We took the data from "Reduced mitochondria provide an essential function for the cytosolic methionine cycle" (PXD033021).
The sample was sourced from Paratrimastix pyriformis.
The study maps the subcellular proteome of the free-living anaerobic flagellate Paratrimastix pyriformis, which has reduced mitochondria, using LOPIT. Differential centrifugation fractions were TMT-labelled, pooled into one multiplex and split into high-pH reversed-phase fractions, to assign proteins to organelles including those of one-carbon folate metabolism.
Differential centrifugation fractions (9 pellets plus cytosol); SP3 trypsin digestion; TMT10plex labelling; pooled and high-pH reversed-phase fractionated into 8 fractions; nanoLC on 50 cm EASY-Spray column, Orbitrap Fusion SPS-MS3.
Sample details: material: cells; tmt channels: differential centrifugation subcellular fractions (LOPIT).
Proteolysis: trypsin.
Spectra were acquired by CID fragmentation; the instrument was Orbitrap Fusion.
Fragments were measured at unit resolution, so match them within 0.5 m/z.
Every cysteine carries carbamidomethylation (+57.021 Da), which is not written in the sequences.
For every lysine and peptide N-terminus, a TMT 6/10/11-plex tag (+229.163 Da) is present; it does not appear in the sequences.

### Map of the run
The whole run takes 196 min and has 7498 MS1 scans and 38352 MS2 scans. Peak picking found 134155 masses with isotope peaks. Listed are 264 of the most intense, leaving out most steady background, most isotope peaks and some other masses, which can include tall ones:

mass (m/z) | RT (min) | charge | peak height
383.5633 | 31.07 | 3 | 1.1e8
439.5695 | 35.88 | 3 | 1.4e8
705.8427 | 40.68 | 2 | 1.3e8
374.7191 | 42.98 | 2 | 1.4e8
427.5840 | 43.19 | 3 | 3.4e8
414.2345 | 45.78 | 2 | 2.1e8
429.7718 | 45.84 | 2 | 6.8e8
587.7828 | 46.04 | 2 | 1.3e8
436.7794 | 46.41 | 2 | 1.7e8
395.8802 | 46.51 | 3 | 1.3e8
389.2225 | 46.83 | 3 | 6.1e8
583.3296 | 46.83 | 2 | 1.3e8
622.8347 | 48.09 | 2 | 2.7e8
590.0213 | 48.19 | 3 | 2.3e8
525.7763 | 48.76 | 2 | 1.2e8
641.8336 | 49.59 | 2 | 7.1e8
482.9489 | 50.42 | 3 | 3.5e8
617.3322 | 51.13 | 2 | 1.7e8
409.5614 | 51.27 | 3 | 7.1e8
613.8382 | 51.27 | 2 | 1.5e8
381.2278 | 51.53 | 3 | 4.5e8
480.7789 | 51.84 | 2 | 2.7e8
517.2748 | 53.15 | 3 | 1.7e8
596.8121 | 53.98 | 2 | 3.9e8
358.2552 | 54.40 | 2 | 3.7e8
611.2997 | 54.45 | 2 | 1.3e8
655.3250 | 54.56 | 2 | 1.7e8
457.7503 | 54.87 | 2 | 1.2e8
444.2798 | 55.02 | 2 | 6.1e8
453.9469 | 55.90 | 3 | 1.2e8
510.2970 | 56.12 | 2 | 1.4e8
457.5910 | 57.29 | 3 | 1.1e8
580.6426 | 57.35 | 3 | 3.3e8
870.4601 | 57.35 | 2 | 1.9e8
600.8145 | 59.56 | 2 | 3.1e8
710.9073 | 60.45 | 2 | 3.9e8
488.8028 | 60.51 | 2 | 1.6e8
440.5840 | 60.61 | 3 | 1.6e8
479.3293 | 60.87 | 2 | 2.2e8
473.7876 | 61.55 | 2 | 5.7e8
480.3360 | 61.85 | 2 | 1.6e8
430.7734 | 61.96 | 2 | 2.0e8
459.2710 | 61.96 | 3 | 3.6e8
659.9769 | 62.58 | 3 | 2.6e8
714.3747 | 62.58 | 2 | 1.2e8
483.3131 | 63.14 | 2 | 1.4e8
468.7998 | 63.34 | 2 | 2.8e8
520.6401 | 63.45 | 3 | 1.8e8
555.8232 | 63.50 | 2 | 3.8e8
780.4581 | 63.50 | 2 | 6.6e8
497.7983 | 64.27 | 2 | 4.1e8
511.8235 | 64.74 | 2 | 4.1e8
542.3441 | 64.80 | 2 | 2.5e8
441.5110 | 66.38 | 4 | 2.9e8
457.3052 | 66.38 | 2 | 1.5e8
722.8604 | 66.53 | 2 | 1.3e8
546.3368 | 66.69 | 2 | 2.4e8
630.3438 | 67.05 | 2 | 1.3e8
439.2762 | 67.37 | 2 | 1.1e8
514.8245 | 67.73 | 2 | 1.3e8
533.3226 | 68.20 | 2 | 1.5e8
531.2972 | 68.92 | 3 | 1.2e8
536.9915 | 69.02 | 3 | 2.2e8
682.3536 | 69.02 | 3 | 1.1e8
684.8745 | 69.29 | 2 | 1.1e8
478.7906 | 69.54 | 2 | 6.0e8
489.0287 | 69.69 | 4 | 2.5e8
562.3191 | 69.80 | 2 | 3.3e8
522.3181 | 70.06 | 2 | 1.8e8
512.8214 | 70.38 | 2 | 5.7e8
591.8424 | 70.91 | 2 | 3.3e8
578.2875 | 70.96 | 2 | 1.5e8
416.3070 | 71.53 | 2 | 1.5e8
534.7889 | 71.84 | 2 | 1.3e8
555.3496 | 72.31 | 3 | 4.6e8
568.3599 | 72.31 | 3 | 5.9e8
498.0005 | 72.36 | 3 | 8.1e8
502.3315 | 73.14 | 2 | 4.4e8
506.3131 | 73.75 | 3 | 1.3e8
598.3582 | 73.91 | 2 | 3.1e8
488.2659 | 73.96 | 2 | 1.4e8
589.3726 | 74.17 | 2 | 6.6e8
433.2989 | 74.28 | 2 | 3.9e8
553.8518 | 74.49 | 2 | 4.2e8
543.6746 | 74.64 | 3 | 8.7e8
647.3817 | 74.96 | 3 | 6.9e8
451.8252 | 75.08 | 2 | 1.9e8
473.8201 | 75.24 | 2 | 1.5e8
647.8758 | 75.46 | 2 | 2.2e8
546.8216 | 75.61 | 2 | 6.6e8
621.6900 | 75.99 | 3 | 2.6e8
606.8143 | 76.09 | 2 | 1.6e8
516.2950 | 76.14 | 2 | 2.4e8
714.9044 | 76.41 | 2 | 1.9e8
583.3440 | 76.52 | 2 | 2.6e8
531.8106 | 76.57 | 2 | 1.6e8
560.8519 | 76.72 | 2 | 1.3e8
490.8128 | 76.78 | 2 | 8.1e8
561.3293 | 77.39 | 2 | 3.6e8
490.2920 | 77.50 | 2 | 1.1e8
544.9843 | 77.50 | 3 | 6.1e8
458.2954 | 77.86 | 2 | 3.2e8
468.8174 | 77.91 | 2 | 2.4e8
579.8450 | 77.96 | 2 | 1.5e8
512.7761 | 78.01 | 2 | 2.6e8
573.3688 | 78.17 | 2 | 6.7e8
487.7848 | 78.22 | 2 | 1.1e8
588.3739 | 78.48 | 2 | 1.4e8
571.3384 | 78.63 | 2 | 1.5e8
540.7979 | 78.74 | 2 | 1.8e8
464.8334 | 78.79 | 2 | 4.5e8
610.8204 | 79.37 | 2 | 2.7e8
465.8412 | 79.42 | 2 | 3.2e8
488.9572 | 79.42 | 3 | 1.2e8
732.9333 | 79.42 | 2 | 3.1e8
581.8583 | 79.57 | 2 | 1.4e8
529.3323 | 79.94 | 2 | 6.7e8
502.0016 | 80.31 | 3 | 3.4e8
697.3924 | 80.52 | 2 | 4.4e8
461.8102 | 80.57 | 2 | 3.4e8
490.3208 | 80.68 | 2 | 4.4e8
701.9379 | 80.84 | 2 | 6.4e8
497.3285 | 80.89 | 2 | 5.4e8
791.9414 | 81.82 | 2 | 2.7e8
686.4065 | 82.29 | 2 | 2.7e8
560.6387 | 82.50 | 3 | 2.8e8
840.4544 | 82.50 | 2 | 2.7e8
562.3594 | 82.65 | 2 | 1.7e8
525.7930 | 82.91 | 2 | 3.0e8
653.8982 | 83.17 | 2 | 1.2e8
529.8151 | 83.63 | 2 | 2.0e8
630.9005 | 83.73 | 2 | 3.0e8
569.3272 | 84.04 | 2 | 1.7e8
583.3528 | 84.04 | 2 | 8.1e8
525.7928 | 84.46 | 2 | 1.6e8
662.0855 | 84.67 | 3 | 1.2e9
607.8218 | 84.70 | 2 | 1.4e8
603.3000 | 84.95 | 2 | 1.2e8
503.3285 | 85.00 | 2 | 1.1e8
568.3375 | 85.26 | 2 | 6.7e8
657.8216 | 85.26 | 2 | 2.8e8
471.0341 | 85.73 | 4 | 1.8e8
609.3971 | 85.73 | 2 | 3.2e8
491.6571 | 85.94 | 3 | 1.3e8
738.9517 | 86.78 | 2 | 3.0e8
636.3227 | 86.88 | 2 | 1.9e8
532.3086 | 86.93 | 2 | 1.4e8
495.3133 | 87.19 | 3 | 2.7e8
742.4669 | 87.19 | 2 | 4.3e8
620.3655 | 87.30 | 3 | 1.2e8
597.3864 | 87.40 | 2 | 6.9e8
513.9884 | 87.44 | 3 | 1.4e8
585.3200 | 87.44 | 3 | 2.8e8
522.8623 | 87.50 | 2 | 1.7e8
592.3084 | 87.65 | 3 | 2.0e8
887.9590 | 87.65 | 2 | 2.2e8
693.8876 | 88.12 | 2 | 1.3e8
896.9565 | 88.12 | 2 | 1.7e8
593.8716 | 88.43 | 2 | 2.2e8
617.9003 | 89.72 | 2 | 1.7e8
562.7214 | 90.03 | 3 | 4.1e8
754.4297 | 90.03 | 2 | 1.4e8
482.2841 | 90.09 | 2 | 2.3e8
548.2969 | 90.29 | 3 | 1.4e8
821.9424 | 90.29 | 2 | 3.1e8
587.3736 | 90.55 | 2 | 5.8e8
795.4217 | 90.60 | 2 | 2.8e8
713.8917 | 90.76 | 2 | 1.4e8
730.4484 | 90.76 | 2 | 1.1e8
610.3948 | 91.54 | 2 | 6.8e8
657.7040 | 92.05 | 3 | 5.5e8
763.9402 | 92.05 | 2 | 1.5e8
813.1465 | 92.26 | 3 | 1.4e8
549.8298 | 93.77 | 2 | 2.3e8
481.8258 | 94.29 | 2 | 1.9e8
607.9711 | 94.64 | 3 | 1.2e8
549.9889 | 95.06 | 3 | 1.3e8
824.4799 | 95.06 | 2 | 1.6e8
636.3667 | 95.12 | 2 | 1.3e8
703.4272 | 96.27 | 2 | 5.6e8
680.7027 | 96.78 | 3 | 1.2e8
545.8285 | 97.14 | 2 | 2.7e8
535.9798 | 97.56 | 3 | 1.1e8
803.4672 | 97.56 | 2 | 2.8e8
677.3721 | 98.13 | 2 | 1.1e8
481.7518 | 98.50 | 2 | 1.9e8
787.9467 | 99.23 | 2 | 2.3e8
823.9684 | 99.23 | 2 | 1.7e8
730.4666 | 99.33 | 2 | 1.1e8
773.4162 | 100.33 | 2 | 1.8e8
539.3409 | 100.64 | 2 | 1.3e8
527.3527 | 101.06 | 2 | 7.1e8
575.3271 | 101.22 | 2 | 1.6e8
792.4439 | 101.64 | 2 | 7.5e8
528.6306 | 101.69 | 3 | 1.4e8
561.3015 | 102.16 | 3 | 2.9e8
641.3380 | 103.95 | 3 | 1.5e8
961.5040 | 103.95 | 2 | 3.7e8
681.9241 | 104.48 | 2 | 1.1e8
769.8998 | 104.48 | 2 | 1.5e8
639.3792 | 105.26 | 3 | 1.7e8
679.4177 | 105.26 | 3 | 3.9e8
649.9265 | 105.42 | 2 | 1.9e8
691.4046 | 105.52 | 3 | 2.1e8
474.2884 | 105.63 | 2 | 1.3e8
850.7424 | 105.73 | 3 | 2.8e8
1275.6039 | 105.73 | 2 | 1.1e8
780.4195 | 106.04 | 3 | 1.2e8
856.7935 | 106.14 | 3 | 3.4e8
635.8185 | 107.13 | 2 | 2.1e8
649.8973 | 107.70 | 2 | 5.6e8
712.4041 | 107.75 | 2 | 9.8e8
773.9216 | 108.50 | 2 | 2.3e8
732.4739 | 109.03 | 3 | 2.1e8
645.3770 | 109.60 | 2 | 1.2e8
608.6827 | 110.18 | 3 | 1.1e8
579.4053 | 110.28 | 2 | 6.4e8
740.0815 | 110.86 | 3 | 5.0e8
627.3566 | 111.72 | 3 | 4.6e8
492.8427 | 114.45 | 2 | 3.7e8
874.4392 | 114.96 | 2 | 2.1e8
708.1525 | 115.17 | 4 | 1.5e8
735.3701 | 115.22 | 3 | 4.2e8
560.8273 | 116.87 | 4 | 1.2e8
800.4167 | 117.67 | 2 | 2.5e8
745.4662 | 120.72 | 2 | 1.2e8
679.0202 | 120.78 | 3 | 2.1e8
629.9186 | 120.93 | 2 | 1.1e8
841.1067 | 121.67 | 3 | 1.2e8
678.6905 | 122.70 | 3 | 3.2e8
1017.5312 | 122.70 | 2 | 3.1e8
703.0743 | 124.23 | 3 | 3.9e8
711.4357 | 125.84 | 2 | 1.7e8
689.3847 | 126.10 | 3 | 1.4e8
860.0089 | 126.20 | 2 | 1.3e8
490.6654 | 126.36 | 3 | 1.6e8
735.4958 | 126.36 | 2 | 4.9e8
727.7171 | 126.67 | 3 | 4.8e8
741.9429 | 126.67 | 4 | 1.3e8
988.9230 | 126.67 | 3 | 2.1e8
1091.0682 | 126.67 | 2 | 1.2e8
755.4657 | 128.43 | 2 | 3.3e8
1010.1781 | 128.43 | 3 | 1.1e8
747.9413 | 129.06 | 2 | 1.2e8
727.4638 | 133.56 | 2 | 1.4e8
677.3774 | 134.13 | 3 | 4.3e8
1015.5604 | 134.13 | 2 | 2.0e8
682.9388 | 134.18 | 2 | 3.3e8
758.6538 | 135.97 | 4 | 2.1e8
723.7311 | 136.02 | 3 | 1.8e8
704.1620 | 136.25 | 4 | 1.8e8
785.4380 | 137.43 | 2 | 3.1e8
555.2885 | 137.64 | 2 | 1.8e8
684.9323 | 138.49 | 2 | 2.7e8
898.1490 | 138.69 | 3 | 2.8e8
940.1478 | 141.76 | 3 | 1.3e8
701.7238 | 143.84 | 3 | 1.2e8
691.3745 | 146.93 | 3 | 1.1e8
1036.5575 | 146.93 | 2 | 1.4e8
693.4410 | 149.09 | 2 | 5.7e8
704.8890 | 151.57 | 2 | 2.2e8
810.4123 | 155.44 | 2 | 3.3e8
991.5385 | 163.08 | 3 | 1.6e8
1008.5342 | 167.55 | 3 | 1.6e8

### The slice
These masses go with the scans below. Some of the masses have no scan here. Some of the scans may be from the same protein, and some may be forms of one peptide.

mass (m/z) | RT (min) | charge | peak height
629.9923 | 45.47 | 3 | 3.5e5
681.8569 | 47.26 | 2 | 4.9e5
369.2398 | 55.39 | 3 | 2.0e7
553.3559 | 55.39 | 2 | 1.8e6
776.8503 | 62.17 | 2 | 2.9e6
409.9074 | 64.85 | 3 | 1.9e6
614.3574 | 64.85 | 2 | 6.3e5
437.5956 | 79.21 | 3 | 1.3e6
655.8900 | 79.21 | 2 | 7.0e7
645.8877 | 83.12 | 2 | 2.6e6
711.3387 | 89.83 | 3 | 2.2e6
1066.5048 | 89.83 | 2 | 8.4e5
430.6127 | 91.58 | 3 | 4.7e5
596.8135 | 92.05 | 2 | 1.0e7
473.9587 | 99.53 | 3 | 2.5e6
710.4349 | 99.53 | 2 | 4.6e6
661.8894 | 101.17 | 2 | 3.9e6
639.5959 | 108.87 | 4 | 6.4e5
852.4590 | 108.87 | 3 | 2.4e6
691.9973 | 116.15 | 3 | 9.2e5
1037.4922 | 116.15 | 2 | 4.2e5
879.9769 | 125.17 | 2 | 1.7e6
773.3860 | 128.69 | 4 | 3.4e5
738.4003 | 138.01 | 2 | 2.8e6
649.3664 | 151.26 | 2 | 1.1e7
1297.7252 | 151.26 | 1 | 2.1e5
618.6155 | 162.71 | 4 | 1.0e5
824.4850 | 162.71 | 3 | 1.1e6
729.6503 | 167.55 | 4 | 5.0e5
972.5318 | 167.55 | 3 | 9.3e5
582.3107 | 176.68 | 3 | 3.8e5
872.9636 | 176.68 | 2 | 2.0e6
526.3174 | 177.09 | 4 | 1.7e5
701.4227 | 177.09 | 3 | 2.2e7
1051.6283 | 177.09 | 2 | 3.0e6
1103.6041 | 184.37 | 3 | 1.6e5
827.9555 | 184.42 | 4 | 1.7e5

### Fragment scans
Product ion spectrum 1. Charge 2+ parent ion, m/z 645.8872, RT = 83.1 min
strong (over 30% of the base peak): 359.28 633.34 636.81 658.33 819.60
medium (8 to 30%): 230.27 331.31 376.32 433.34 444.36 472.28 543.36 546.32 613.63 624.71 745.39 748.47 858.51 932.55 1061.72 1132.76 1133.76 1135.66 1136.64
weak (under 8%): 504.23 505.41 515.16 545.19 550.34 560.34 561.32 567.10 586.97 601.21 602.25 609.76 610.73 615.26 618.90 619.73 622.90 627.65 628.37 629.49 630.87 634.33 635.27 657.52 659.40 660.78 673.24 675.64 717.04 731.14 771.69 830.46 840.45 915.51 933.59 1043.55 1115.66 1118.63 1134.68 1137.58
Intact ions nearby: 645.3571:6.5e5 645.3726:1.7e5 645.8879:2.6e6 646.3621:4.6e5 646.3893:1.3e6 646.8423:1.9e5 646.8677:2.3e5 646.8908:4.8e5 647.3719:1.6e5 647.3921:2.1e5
Candidate: EIADSLGK
How sure: secure, 99%
Also possible: n/a
Fragment ions:
331.31 → a1
359.28 → b1
376.32 → y1
433.34 → y2
444.36 → a2
472.28 → b2
543.36 → b3
546.32 → y3
633.34 → y4
634.33 → y4+i
636.81 → precursor-H2O²⁺
658.33 → b4
659.40 → b4+i
745.39 → b5
748.47 → y5
819.60 → y6
830.46 → a6
840.45 → b6-H2O
858.51 → b6
932.55 → y7
933.59 → y7+i

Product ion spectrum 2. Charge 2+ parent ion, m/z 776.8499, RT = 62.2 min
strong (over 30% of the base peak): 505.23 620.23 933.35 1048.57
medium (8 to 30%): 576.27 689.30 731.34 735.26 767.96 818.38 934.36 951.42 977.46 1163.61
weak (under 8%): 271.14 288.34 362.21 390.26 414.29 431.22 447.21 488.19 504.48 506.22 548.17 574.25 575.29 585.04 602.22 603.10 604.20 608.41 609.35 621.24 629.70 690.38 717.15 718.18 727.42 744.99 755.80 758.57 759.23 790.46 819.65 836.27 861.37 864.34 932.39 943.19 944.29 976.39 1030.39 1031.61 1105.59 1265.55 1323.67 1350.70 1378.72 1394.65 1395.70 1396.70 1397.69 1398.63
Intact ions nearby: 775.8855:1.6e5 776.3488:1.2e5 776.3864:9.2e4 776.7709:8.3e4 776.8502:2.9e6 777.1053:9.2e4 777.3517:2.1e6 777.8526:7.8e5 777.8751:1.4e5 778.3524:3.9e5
Candidate: CGEIEDN(+0.98)GCIR
How sure: secure, 99%
Also possible: n/a
Fragment ions:
362.21 → a1
390.26 → b1
447.21 → b2
488.19 → y4-NH3
505.23 → y4
506.22 → y4+i
548.17 → a3
576.27 → b3
602.22 → y5-H2O
620.23 → y5
621.24 → y5+i
689.30 → b4
690.38 → b4+i
718.18 → y6-NH3
735.26 → y6
767.96 → precursor-H2O²⁺
818.38 → b5
864.34 → y7
933.35 → b6
934.36 → b6+i
977.46 → y8
1030.39 → b7-H2O
1048.57 → b7
1105.59 → b8
1163.61 → y10
1265.55 → b9
1378.72 → b10

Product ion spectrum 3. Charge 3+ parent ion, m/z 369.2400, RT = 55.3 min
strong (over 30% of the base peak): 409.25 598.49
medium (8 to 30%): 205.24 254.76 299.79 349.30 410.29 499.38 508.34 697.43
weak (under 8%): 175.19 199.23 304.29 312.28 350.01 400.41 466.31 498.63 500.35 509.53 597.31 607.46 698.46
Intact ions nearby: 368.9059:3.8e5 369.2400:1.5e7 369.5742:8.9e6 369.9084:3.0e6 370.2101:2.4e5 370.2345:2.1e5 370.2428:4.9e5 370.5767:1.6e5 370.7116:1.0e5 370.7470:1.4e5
Candidate: AVVVVPHR
How sure: secure, 99%
Also possible: n/a
Fragment ions:
175.19 → y1
205.24 → y3²⁺
254.76 → y4²⁺
299.79 → b4²⁺
304.29 → y5²⁺
312.28 → y2
349.30 → b5²⁺
400.41 → b2
409.25 → y3
410.29 → y3+i
499.38 → b3
500.35 → b3+i
508.34 → y4
509.53 → y4+i
598.49 → b4
607.46 → y5
697.43 → b5
698.46 → b5+i

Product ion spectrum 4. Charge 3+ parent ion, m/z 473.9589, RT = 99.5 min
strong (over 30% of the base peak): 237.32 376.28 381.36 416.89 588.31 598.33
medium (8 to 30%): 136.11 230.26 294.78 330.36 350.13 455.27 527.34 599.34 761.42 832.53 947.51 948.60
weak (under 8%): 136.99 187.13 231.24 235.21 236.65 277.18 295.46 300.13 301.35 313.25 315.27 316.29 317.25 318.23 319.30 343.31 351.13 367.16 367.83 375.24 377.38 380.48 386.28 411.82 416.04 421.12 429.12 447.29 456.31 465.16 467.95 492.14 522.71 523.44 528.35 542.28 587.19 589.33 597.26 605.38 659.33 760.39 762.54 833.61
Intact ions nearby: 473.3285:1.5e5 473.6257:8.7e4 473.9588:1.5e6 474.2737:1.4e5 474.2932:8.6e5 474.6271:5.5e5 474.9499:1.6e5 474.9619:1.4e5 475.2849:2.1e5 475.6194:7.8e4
Candidate: ILAAYADPK
How sure: secure, 99%
Also possible: n/a
Fragment ions:
136.11 → Y immonium
237.32 → y2²⁺
294.78 → y3²⁺
315.27 → a1
330.36 → y4²⁺
343.31 → b1
376.28 → y1
377.38 → y1+i
381.36 → b5²⁺
411.82 → y5²⁺
416.89 → b6²⁺
455.27 → y2-H2O
467.95 → precursor-H2O³⁺
522.71 → b8²⁺
527.34 → b3
528.35 → b3+i
588.31 → y3
589.33 → y3+i
598.33 → b4
599.34 → b4+i
659.33 → y4
761.42 → b5
762.54 → b5+i
832.53 → b6
833.61 → b6+i
947.51 → b7
948.60 → b7+i

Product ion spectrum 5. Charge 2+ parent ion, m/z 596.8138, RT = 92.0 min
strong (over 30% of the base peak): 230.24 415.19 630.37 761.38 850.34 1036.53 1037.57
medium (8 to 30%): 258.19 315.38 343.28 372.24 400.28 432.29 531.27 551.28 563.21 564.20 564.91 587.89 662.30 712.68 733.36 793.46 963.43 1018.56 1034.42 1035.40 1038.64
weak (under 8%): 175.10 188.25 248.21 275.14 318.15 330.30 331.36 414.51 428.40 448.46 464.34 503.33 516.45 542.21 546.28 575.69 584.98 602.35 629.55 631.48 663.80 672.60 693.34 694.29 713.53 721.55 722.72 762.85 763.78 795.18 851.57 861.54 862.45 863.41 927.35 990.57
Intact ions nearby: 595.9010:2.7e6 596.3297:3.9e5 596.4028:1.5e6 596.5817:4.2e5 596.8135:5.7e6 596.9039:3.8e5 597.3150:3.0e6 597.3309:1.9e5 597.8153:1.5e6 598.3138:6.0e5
Candidate: LGMVMPCR
How sure: secure, 99%
Also possible: n/a
Fragment ions:
175.10 → y1
315.38 → a1
318.15 → y2-NH3
343.28 → b1
372.24 → a2
400.28 → b2
415.19 → y3-NH3
432.29 → y3
503.33 → a3
531.27 → b3
546.28 → y4-NH3
563.21 → y4
587.89 → precursor-H2O²⁺
602.35 → a4
630.37 → b4
631.48 → b4+i
662.30 → y5
761.38 → b5
793.46 → y6
850.34 → y7
1018.56 → b7

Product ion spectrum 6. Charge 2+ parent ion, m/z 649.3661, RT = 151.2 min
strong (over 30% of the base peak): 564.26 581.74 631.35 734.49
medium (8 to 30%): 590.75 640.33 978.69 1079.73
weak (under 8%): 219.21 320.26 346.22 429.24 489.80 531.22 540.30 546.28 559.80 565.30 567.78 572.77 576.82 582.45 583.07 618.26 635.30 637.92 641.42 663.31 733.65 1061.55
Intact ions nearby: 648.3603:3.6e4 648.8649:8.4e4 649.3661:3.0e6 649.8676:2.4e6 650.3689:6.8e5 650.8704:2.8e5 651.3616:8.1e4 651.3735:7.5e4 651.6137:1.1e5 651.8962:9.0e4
Candidate: LYEVPFTTV
How sure: secure, 99%
Also possible: n/a
Fragment ions:
219.21 → y2
320.26 → y3
564.26 → y5
565.30 → y5+i
635.30 → b3
640.33 → precursor-H2O²⁺
663.31 → y6
734.49 → b4
978.69 → b6
1079.73 → b7

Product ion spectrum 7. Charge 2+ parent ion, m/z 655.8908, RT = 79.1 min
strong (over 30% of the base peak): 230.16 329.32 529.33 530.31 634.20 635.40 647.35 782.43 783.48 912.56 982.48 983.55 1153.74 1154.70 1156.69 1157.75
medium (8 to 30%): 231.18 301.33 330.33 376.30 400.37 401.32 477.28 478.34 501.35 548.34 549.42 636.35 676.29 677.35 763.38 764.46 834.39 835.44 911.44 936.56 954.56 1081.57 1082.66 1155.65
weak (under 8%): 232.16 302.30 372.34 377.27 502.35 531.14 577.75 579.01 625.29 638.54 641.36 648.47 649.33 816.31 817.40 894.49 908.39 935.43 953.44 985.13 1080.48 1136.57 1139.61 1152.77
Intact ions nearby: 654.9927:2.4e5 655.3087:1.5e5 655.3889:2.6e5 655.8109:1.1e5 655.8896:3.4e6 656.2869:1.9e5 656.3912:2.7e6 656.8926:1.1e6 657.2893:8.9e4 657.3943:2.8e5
Candidate: VAEFSATK
How sure: secure, 99%
Also possible: n/a
Fragment ions:
301.33 → a1
329.32 → b1
372.34 → a2
376.30 → y1
377.27 → y1+i
400.37 → b2
401.32 → b2+i
477.28 → y2
501.35 → a3
529.33 → b3
548.34 → y3
635.40 → y4
647.35 → precursor-H2O²⁺
676.29 → b4
763.38 → b5
764.46 → y5-H2O
782.43 → y5
816.31 → b6-H2O
817.40 → b6-NH3
834.39 → b6
894.49 → y6-NH3
911.44 → y6
935.43 → b7
982.48 → y7

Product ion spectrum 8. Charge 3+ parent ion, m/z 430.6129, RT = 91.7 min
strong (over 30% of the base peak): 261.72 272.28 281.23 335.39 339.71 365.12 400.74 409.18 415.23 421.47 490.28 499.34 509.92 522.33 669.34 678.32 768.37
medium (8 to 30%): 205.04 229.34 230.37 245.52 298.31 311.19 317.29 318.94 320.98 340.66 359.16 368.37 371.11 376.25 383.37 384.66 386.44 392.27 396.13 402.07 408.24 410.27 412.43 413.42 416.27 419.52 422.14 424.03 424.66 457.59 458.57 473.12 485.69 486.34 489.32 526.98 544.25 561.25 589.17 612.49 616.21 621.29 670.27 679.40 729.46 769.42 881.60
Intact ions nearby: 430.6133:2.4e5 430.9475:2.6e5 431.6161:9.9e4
Candidate: LGVIGVLHPR
How sure: secure, 99%
Also possible: n/a
Fragment ions:
261.72 → y4²⁺
272.28 → y2
311.19 → y5²⁺
335.39 → b5²⁺
339.71 → y6²⁺
384.66 → b6²⁺
409.18 → y3
410.27 → y3+i
499.34 → b3
509.92 → b8²⁺
522.33 → y4
612.49 → b4
621.29 → y5
669.34 → b5
670.27 → b5+i
678.32 → y6
679.40 → y6+i
768.37 → b6
769.42 → b6+i
881.60 → b7

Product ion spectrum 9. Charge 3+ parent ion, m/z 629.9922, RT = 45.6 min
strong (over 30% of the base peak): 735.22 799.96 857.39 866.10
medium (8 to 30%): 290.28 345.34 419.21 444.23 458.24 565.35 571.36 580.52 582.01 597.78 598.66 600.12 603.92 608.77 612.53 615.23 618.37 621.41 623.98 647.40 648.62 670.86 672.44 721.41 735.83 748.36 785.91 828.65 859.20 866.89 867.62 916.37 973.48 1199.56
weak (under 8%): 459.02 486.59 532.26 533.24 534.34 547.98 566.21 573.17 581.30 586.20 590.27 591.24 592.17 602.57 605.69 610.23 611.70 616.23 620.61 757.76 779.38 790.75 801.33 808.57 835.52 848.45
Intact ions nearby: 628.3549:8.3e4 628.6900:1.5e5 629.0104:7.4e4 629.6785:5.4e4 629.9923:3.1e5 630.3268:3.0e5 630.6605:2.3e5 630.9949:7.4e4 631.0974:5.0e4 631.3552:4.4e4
Candidate: TTTRPEGPATVEEDR
How sure: secure, 99%
Also possible: n/a
Fragment ions:
290.28 → y2
345.34 → b4²⁺
419.21 → y3
458.24 → b6²⁺
533.24 → b3
600.12 → y11²⁺
612.53 → b10-H2O²⁺
621.41 → b10²⁺
623.98 → precursor-H2O³⁺
647.40 → y5
670.86 → b11²⁺
672.44 → b4-NH3
735.22 → b12²⁺
748.36 → y6
779.38 → y14²⁺
799.96 → b13²⁺
848.45 → b14-H2O²⁺
857.39 → b14²⁺
916.37 → y8
973.48 → y9
1199.56 → y11

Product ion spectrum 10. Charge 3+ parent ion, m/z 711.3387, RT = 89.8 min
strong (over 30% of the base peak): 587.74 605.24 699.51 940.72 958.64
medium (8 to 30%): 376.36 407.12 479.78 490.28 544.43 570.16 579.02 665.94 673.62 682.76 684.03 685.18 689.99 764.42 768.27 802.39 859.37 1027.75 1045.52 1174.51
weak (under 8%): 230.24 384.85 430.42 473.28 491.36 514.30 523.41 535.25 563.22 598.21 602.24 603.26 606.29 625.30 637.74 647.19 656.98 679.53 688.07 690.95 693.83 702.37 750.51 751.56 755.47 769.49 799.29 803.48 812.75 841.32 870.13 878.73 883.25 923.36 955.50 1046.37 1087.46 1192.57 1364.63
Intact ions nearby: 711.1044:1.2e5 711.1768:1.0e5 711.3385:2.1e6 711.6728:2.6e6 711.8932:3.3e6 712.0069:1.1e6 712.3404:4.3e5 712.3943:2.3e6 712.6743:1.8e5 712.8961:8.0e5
Candidate: WGEAEGVSM(+15.99)GDYDNK
How sure: secure, 99%
Also possible: n/a
Fragment ions:
376.36 → y1
384.85 → y4²⁺
479.78 → b7²⁺
490.28 → y2
491.36 → y2+i
514.30 → b8-H2O²⁺
523.41 → b8²⁺
544.43 → y7²⁺
579.02 → y8-H2O²⁺
587.74 → y8²⁺
602.24 → b3
605.24 → y3
606.29 → y3+i
625.30 → b10²⁺
665.94 → y10²⁺
673.62 → b11-H2O²⁺ or b4
682.76 → b11²⁺
750.51 → y4-H2O
755.47 → b12-H2O²⁺
764.42 → b12²⁺
768.27 → y4
802.39 → b5
803.48 → b5+i
841.32 → b6-H2O
859.37 → b6
883.25 → y5
923.36 → y6-NH3
940.72 → y6
958.64 → b7
1045.52 → b8
1046.37 → b8+i
1087.46 → y7
1174.51 → y8
1192.57 → b9
1364.63 → b11

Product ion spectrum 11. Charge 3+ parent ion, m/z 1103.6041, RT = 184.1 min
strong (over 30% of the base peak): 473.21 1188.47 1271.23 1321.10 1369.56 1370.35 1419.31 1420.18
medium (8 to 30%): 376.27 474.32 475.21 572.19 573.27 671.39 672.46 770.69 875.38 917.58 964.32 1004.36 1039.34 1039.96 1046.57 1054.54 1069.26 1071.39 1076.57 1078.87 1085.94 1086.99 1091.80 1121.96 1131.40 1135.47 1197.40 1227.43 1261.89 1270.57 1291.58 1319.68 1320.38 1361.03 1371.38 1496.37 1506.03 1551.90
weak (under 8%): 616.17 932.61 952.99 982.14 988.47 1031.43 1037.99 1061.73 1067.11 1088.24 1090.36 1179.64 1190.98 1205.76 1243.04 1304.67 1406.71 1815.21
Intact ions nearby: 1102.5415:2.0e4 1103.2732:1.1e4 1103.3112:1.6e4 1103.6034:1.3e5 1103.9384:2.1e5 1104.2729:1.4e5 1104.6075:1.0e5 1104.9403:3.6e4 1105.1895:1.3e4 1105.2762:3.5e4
Candidate: SLADM(+15.99)VTLDDVVESENLTTLFVVVPK
How sure: probable, 90%
Also possible: n/a
Fragment ions:
376.27 → y1
473.21 → y2
474.32 → y2+i
572.19 → y3
573.27 → y3+i
616.17 → b4
671.39 → y4
770.69 → y5
917.58 → y6
952.99 → y15²⁺
1039.34 → b17²⁺
1076.57 → b8
1270.57 → b21²⁺
1319.68 → b22²⁺
1369.56 → b23²⁺

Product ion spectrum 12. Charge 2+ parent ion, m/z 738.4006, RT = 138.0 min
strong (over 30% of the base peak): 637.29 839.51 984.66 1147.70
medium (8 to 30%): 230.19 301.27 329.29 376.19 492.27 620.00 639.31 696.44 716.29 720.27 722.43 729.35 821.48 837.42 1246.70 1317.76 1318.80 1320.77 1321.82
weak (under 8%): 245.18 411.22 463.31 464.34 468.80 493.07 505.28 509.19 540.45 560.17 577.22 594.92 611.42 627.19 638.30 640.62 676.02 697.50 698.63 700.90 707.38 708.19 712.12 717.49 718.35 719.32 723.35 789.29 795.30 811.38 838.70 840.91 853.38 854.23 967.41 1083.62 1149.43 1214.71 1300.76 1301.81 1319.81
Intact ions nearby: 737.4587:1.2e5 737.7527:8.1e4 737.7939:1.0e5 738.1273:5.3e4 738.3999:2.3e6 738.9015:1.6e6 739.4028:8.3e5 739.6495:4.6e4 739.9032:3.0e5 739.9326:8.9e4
Candidate: VYFTVPFMSR
How sure: secure, 99%
Also possible: n/a
Fragment ions:
245.18 → y2-NH3
301.27 → a1
329.29 → b1
376.19 → y3-NH3
464.34 → a2
492.27 → b2
493.07 → b2+i
611.42 → a3
637.29 → y5
638.30 → y5+i
639.31 → b3
722.43 → b4-H2O
729.35 → precursor-H2O²⁺
821.48 → b5-H2O
837.42 → y7
839.51 → b5
967.41 → y8-NH3
984.66 → y8
1083.62 → b7
1147.70 → y9
1214.71 → b8
1301.81 → b9

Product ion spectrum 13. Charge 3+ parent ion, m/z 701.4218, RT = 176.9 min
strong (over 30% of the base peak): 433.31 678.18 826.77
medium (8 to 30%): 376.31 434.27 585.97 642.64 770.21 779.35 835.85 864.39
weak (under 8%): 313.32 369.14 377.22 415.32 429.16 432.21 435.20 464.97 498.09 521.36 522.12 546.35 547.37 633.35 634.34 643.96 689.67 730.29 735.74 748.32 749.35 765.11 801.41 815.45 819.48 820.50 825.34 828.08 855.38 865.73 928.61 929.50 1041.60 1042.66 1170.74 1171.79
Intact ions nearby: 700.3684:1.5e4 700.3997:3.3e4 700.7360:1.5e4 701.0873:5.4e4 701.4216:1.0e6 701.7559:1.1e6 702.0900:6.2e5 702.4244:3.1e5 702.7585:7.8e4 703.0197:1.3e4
Compared with scan 1, the neutral mass is about 811.48 Da heavier. The peaks in common include scan 1's y1, y2, y3, y5 and y6. Shifted by that mass: scan 1's b1 to 1170.74 (b9 here).
Candidate: VGTLNTLLEIADSLGK
How sure: secure, 99%
Also possible: n/a
Fragment ions:
376.31 → y1
377.22 → y1+i
415.32 → y2-H2O
433.31 → y2
434.27 → y2+i
521.36 → b8²⁺
546.35 → y3
547.37 → y3+i
585.97 → b9²⁺
642.64 → b10²⁺
678.18 → b11²⁺
748.32 → y5
749.35 → y5+i
770.21 → b13-H2O²⁺
779.35 → b13²⁺
819.48 → y6
820.50 → y6+i
826.77 → b14-H2O²⁺
835.85 → b14²⁺
864.39 → b15²⁺
928.61 → b7
929.50 → b7+i
1041.60 → b8
1170.74 → b9
1171.79 → b9+i

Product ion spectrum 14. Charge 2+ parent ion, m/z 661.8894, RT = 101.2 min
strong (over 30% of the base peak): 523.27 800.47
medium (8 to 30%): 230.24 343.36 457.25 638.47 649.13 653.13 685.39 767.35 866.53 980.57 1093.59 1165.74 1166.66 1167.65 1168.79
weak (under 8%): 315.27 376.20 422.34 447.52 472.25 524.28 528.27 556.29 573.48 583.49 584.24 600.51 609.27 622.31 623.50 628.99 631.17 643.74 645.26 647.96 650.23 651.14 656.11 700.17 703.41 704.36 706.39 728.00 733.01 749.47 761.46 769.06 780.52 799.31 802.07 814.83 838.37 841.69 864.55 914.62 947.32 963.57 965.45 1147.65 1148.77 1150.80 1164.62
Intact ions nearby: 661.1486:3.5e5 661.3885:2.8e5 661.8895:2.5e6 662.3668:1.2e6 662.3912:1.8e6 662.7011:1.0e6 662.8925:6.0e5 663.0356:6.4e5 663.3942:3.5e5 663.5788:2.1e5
Candidate: INVEDFK
How sure: secure, 99%
Also possible: n/a
Fragment ions:
315.27 → a1
343.36 → b1
376.20 → y1
457.25 → b2
523.27 → y2
524.28 → y2+i
528.27 → a3
556.29 → b3
638.47 → y3
653.13 → precursor-H2O²⁺
685.39 → b4
749.47 → y4-H2O
767.35 → y4
800.47 → b5
866.53 → y5
963.57 → y6-NH3
980.57 → y6

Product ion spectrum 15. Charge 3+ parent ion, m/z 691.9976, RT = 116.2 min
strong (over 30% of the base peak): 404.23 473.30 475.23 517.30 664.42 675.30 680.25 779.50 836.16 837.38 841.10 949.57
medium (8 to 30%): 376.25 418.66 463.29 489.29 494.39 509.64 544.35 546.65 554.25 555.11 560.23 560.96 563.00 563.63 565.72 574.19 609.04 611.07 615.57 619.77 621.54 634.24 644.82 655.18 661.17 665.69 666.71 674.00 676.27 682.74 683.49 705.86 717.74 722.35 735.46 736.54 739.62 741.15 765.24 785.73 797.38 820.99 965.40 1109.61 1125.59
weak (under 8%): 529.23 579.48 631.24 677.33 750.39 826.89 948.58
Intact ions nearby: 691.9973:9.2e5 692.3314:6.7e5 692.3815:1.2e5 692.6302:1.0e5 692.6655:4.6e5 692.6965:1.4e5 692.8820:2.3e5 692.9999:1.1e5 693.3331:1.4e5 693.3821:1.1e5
Candidate: SATAEFLCEN(+0.98)GFINDR
How sure: probable, 90%
Also possible: n/a
Fragment ions:
404.23 → y3
489.29 → b3
517.30 → y4
560.23 → b4
563.63 → y9²⁺
619.77 → y10²⁺ or b9²⁺
664.42 → y5
705.86 → b11²⁺
779.50 → b12²⁺
826.89 → b13-H2O²⁺
836.16 → b13²⁺
949.57 → b7
965.40 → y8
1109.61 → b8
1125.59 → y9

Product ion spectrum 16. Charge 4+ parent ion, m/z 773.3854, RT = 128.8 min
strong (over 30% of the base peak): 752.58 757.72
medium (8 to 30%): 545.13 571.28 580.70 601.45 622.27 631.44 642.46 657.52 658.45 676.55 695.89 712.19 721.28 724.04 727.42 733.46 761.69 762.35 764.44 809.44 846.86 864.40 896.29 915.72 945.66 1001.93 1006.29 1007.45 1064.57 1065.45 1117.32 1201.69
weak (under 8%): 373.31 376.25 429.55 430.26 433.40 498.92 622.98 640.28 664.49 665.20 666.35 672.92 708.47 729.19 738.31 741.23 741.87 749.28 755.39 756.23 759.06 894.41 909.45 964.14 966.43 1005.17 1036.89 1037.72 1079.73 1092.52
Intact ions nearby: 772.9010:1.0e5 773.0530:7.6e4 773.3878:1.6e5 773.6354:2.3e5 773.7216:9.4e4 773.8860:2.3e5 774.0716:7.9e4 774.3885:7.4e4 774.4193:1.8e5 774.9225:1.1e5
Candidate: M(+15.99)CALHCAATPGFEVVHGLLDYTLNR
How sure: secure, 99%
Also possible: n/a
Fragment ions:
580.70 → b8²⁺
601.45 → y10²⁺
631.44 → b9²⁺
666.35 → y5
676.55 → b16³⁺
708.47 → b11²⁺
721.28 → b4
894.41 → y7
896.29 → b14²⁺
915.72 → y16²⁺
945.66 → b15²⁺
1001.93 → y18²⁺
1064.57 → y9
1065.45 → y9+i
1117.32 → y20²⁺
1201.69 → y10

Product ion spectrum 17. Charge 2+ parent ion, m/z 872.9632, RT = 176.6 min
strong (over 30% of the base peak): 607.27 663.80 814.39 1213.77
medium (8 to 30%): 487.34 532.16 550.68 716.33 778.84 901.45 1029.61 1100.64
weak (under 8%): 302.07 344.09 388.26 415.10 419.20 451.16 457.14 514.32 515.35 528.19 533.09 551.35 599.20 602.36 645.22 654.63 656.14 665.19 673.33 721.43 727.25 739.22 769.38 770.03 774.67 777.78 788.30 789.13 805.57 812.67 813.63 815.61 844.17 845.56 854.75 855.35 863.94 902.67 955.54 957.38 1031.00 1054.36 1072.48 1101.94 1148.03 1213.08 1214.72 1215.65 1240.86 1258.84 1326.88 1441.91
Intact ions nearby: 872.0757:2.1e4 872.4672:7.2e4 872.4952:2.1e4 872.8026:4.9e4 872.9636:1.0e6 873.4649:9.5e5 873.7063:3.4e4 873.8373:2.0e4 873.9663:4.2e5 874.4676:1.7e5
Candidate: SAVDADLQAILDDAV
How sure: secure, 99%
Also possible: n/a
Fragment ions:
419.20 → y4
487.34 → b3
514.32 → y5-H2O
532.16 → y5
533.09 → y5+i
602.36 → b4
673.33 → b5
716.33 → y7
788.30 → b6
789.13 → b6+i
863.94 → precursor-H2O²⁺
901.45 → b7
1029.61 → b8
1072.48 → y10
1100.64 → b9
1213.77 → b10
1214.72 → b10+i
1326.88 → b11
1441.91 → b12

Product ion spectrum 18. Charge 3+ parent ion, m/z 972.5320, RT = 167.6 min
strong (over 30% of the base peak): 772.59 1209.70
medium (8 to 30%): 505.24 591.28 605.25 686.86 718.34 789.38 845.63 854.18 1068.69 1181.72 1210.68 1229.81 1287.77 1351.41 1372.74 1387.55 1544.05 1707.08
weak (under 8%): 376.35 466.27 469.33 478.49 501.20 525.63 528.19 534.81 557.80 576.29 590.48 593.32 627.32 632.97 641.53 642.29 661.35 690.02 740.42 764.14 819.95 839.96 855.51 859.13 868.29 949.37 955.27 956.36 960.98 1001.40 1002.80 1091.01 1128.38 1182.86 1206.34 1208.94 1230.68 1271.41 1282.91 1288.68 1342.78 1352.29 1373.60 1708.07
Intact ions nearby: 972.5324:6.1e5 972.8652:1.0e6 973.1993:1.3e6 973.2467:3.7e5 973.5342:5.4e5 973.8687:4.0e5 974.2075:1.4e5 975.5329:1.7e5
Candidate: ANIVLNTLITNFYPYCAGGVEK
How sure: secure, 99%
Also possible: n/a
Fragment ions:
376.35 → y1
505.24 → y2
528.19 → b3
591.28 → b9²⁺
605.25 → y9²⁺
627.32 → b4
661.35 → y4
686.86 → y10²⁺
690.02 → b11-H2O²⁺
718.34 → y5
740.42 → b5
772.59 → b12²⁺
789.38 → y6
854.18 → b13²⁺
949.37 → y7
1068.69 → b8
1181.72 → b9
1182.86 → b9+i
1206.34 → b20²⁺
1209.70 → y9
1210.68 → y9+i
1282.91 → b10
1372.74 → y10
1373.60 → y10+i
1544.05 → b12
1707.08 → b13
1708.07 → b13+i

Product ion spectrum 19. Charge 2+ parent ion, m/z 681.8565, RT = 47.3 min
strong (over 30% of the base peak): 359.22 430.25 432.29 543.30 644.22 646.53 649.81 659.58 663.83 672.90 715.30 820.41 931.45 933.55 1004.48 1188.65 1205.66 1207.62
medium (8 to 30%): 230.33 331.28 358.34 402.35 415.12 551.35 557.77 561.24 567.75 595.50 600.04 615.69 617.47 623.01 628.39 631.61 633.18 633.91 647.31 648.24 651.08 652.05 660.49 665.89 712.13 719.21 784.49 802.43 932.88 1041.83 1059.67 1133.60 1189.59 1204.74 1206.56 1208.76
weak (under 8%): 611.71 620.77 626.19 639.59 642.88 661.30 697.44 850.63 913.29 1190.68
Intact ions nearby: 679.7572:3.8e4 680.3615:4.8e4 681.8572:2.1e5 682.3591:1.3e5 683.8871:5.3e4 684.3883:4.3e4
Candidate: EAITASEQER
How sure: secure, 99%
Also possible: n/a
Fragment ions:
331.28 → a1
359.22 → b1
402.35 → a2
415.12 → y3-NH3
430.25 → b2
432.29 → y3
543.30 → b3
561.24 → y4
626.19 → b4-H2O
644.22 → b4
672.90 → precursor-H2O²⁺
697.44 → b5-H2O
715.30 → b5
719.21 → y6
784.49 → b6-H2O
802.43 → b6
820.41 → y7
913.29 → b7-H2O
931.45 → b7
933.55 → y8
1004.48 → y9
1059.67 → b8
1188.65 → b9
1189.59 → b9+i

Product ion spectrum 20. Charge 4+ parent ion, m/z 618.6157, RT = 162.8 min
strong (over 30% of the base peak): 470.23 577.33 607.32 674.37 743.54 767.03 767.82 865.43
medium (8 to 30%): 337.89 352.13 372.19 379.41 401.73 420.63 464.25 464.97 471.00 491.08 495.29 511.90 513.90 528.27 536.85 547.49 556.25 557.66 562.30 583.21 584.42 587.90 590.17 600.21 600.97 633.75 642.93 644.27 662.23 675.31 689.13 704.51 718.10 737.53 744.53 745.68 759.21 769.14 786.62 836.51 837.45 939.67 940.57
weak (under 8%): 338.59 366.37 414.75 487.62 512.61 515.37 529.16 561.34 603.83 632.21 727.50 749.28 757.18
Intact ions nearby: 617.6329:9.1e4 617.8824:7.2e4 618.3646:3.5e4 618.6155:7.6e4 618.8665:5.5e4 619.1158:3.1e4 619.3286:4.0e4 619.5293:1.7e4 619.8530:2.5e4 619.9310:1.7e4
Candidate: GFPLVPVPGPIPVAVQPSFPAR
How sure: probable, 90%
Also possible: n/a
Fragment ions:
337.89 → y6²⁺
577.33 → y5
644.27 → b4
674.37 → y6
675.31 → y6+i
743.54 → b5
744.53 → b5+i
767.03 → y15²⁺
865.43 → y17²⁺
939.67 → b7
940.57 → b7+i

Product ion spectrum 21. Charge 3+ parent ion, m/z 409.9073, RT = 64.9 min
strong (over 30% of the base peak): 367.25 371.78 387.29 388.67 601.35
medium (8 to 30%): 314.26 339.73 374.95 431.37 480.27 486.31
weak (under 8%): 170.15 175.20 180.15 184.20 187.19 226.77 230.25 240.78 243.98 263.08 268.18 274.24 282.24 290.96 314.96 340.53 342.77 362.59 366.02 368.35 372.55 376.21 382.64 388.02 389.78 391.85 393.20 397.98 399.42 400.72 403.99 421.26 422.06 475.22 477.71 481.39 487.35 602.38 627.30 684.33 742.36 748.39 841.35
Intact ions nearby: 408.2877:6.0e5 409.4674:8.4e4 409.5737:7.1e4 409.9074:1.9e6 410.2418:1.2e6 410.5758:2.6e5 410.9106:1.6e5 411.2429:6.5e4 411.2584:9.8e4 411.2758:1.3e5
Candidate: HLM(+15.99)DVLVR
How sure: secure, 99%
Also possible: n/a
Fragment ions:
175.20 → y1
240.78 → b2²⁺
274.24 → y2
314.26 → b3²⁺
367.25 → b1
368.35 → b1+i
371.78 → b4²⁺
374.95 → y6²⁺
387.29 → y3
421.26 → b5²⁺
431.37 → y7²⁺
477.71 → b6²⁺
480.27 → b2
481.39 → b2+i
486.31 → y4
487.35 → y4+i
601.35 → y5
602.38 → y5+i
742.36 → b4
748.39 → y6

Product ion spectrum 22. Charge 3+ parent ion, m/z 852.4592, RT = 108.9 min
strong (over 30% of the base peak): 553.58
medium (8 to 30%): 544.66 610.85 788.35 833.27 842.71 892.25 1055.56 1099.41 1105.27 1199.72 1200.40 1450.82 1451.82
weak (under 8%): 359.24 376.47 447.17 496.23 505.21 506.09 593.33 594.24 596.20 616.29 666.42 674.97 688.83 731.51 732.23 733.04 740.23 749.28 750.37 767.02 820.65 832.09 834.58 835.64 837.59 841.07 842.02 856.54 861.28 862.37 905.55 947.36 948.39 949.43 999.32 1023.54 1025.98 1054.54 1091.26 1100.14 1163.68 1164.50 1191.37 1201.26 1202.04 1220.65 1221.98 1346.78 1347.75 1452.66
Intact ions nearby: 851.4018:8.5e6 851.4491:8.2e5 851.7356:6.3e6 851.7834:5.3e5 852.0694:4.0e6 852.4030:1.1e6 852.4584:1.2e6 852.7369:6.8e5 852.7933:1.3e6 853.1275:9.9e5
Candidate: EFSFDPAALQN(+0.98)NKEEK
How sure: probable, 85%
Also possible: EFSFDPAALQNN(+0.98)KEEK, outside chance, 10%
Fragment ions for the first candidate:
376.47 → y1
505.21 → y2
553.58 → y5²⁺
593.33 → b3
610.85 → y6²⁺
616.29 → y3-H2O
731.51 → y8²⁺
767.02 → y9²⁺
1023.54 → b7
1099.41 → y15²⁺
1220.65 → y6
1450.82 → b11

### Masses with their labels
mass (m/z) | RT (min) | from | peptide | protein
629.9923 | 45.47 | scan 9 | TTTRPEGPATVEEDR | phenylalanine--tRNA ligase (A0ABQ8UT16)
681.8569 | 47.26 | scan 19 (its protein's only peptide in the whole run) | EAITASEQER | Uncharacterized protein (A0ABQ8UE13) (rests on one peptide)
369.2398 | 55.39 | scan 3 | AVVVVPHR | V-type proton ATPase subunit C (A0ABQ8USQ3)
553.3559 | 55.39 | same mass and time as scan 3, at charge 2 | AVVVVPHR | V-type proton ATPase subunit C (A0ABQ8USQ3)
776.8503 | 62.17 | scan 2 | CGEIEDN(+0.98)GCIR | Polymer-forming cytoskeletal family protein (A0ABQ8UIC7)
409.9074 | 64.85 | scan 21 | HLM(+15.99)DVLVR | V-type proton ATPase subunit C (A0ABQ8USQ3)
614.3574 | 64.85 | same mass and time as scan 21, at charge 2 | HLM(+15.99)DVLVR | V-type proton ATPase subunit C (A0ABQ8USQ3)
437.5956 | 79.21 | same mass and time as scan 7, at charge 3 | VAEFSATK | V-type proton ATPase subunit C (A0ABQ8USQ3)
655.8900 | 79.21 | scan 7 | VAEFSATK | V-type proton ATPase subunit C (A0ABQ8USQ3)
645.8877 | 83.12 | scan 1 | EIADSLGK | V-type proton ATPase subunit C (A0ABQ8USQ3)
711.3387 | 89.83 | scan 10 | WGEAEGVSM(+15.99)GDYDNK | Polymer-forming cytoskeletal family protein (A0ABQ8UIC7)
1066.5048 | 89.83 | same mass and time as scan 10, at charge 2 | WGEAEGVSM(+15.99)GDYDNK | Polymer-forming cytoskeletal family protein (A0ABQ8UIC7)
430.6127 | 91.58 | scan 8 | LGVIGVLHPR | phenylalanine--tRNA ligase (A0ABQ8UT16)
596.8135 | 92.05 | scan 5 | LGMVMPCR | DUF302 domain-containing protein (A0ABQ8UTE0)
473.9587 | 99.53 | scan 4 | ILAAYADPK | phenylalanine--tRNA ligase (A0ABQ8UT16)
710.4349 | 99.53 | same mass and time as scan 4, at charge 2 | ILAAYADPK | phenylalanine--tRNA ligase (A0ABQ8UT16)
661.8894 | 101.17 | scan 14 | INVEDFK | NADH:flavin oxidoreductase (A0ABQ8UEL7)
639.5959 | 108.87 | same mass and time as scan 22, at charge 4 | EFSFDPAALQN(+0.98)NKEEK (site uncertain) | V-type proton ATPase subunit C (A0ABQ8USQ3)
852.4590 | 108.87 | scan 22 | EFSFDPAALQN(+0.98)NKEEK (site uncertain) | V-type proton ATPase subunit C (A0ABQ8USQ3)
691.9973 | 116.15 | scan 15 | SATAEFLCEN(+0.98)GFINDR | NADH:flavin oxidoreductase (A0ABQ8UEL7)
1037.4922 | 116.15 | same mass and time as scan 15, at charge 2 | SATAEFLCEN(+0.98)GFINDR | NADH:flavin oxidoreductase (A0ABQ8UEL7)
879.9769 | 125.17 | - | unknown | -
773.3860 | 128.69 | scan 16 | M(+15.99)CALHCAATPGFEVVHGLLDYTLNR | phenylalanine--tRNA ligase (A0ABQ8UT16)
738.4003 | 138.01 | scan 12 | VYFTVPFMSR | V-type proton ATPase subunit C (A0ABQ8USQ3)
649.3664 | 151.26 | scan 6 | LYEVPFTTV | phenylalanine--tRNA ligase (A0ABQ8UT16)
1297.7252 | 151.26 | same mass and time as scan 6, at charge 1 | LYEVPFTTV | phenylalanine--tRNA ligase (A0ABQ8UT16)
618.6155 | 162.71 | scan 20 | GFPLVPVPGPIPVAVQPSFPAR | NAD-dependent protein deacetylase Sirt2 (A0ABQ8UQV6)
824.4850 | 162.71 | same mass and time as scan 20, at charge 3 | GFPLVPVPGPIPVAVQPSFPAR | NAD-dependent protein deacetylase Sirt2 (A0ABQ8UQV6)
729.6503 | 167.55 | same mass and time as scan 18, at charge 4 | ANIVLNTLITNFYPYCAGGVEK | phenylalanine--tRNA ligase (A0ABQ8UT16)
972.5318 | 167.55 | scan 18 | ANIVLNTLITNFYPYCAGGVEK | phenylalanine--tRNA ligase (A0ABQ8UT16)
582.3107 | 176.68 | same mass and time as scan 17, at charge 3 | SAVDADLQAILDDAV | DUF302 domain-containing protein (A0ABQ8UTE0)
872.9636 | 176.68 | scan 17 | SAVDADLQAILDDAV | DUF302 domain-containing protein (A0ABQ8UTE0)
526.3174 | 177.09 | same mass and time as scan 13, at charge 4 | VGTLNTLLEIADSLGK | V-type proton ATPase subunit C (A0ABQ8USQ3)
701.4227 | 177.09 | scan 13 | VGTLNTLLEIADSLGK | V-type proton ATPase subunit C (A0ABQ8USQ3)
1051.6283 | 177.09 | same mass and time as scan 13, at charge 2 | VGTLNTLLEIADSLGK | V-type proton ATPase subunit C (A0ABQ8USQ3)
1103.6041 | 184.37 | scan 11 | SLADM(+15.99)VTLDDVVESENLTTLFVVVPK | V-type proton ATPase subunit C (A0ABQ8USQ3)
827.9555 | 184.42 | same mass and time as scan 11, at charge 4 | SLADM(+15.99)VTLDDVVESENLTTLFVVVPK | V-type proton ATPase subunit C (A0ABQ8USQ3)

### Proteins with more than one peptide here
- Scans 1, 3, 7, 11, 12, 13, 21 and 22: 8 peptides of V-type proton ATPase subunit C (PAPYR_2569, A0ABQ8USQ3). These scans cover residues 42-57, 133-140, 158-183, 242-257, 310-317, 322-329 and 370-379 of its 385 residues.
- Scans 2 and 10: 2 peptides of Polymer-forming cytoskeletal family protein (PAPYR_5260, A0ABQ8UIC7). These scans cover residues 76-86 and 92-106 of its 122 residues.
- Scans 4, 6, 8, 9, 16 and 18: 6 peptides of phenylalanine--tRNA ligase (PAPYR_881, A0ABQ8UT16). These scans cover residues 182-190, 266-287, 485-509, 557-581 and 602-610 of its 610 residues.
- Scans 5 and 17: 2 peptides of DUF302 domain-containing protein (PAPYR_2858, A0ABQ8UTE0). These scans cover residues 78-85 and 120-134 of its 134 residues.
- Scans 14 and 15: 2 peptides of NADH:flavin oxidoreductase (PAPYR_9173, A0ABQ8UEL7). These scans cover residues 132-147 and 313-319 of its 539 residues.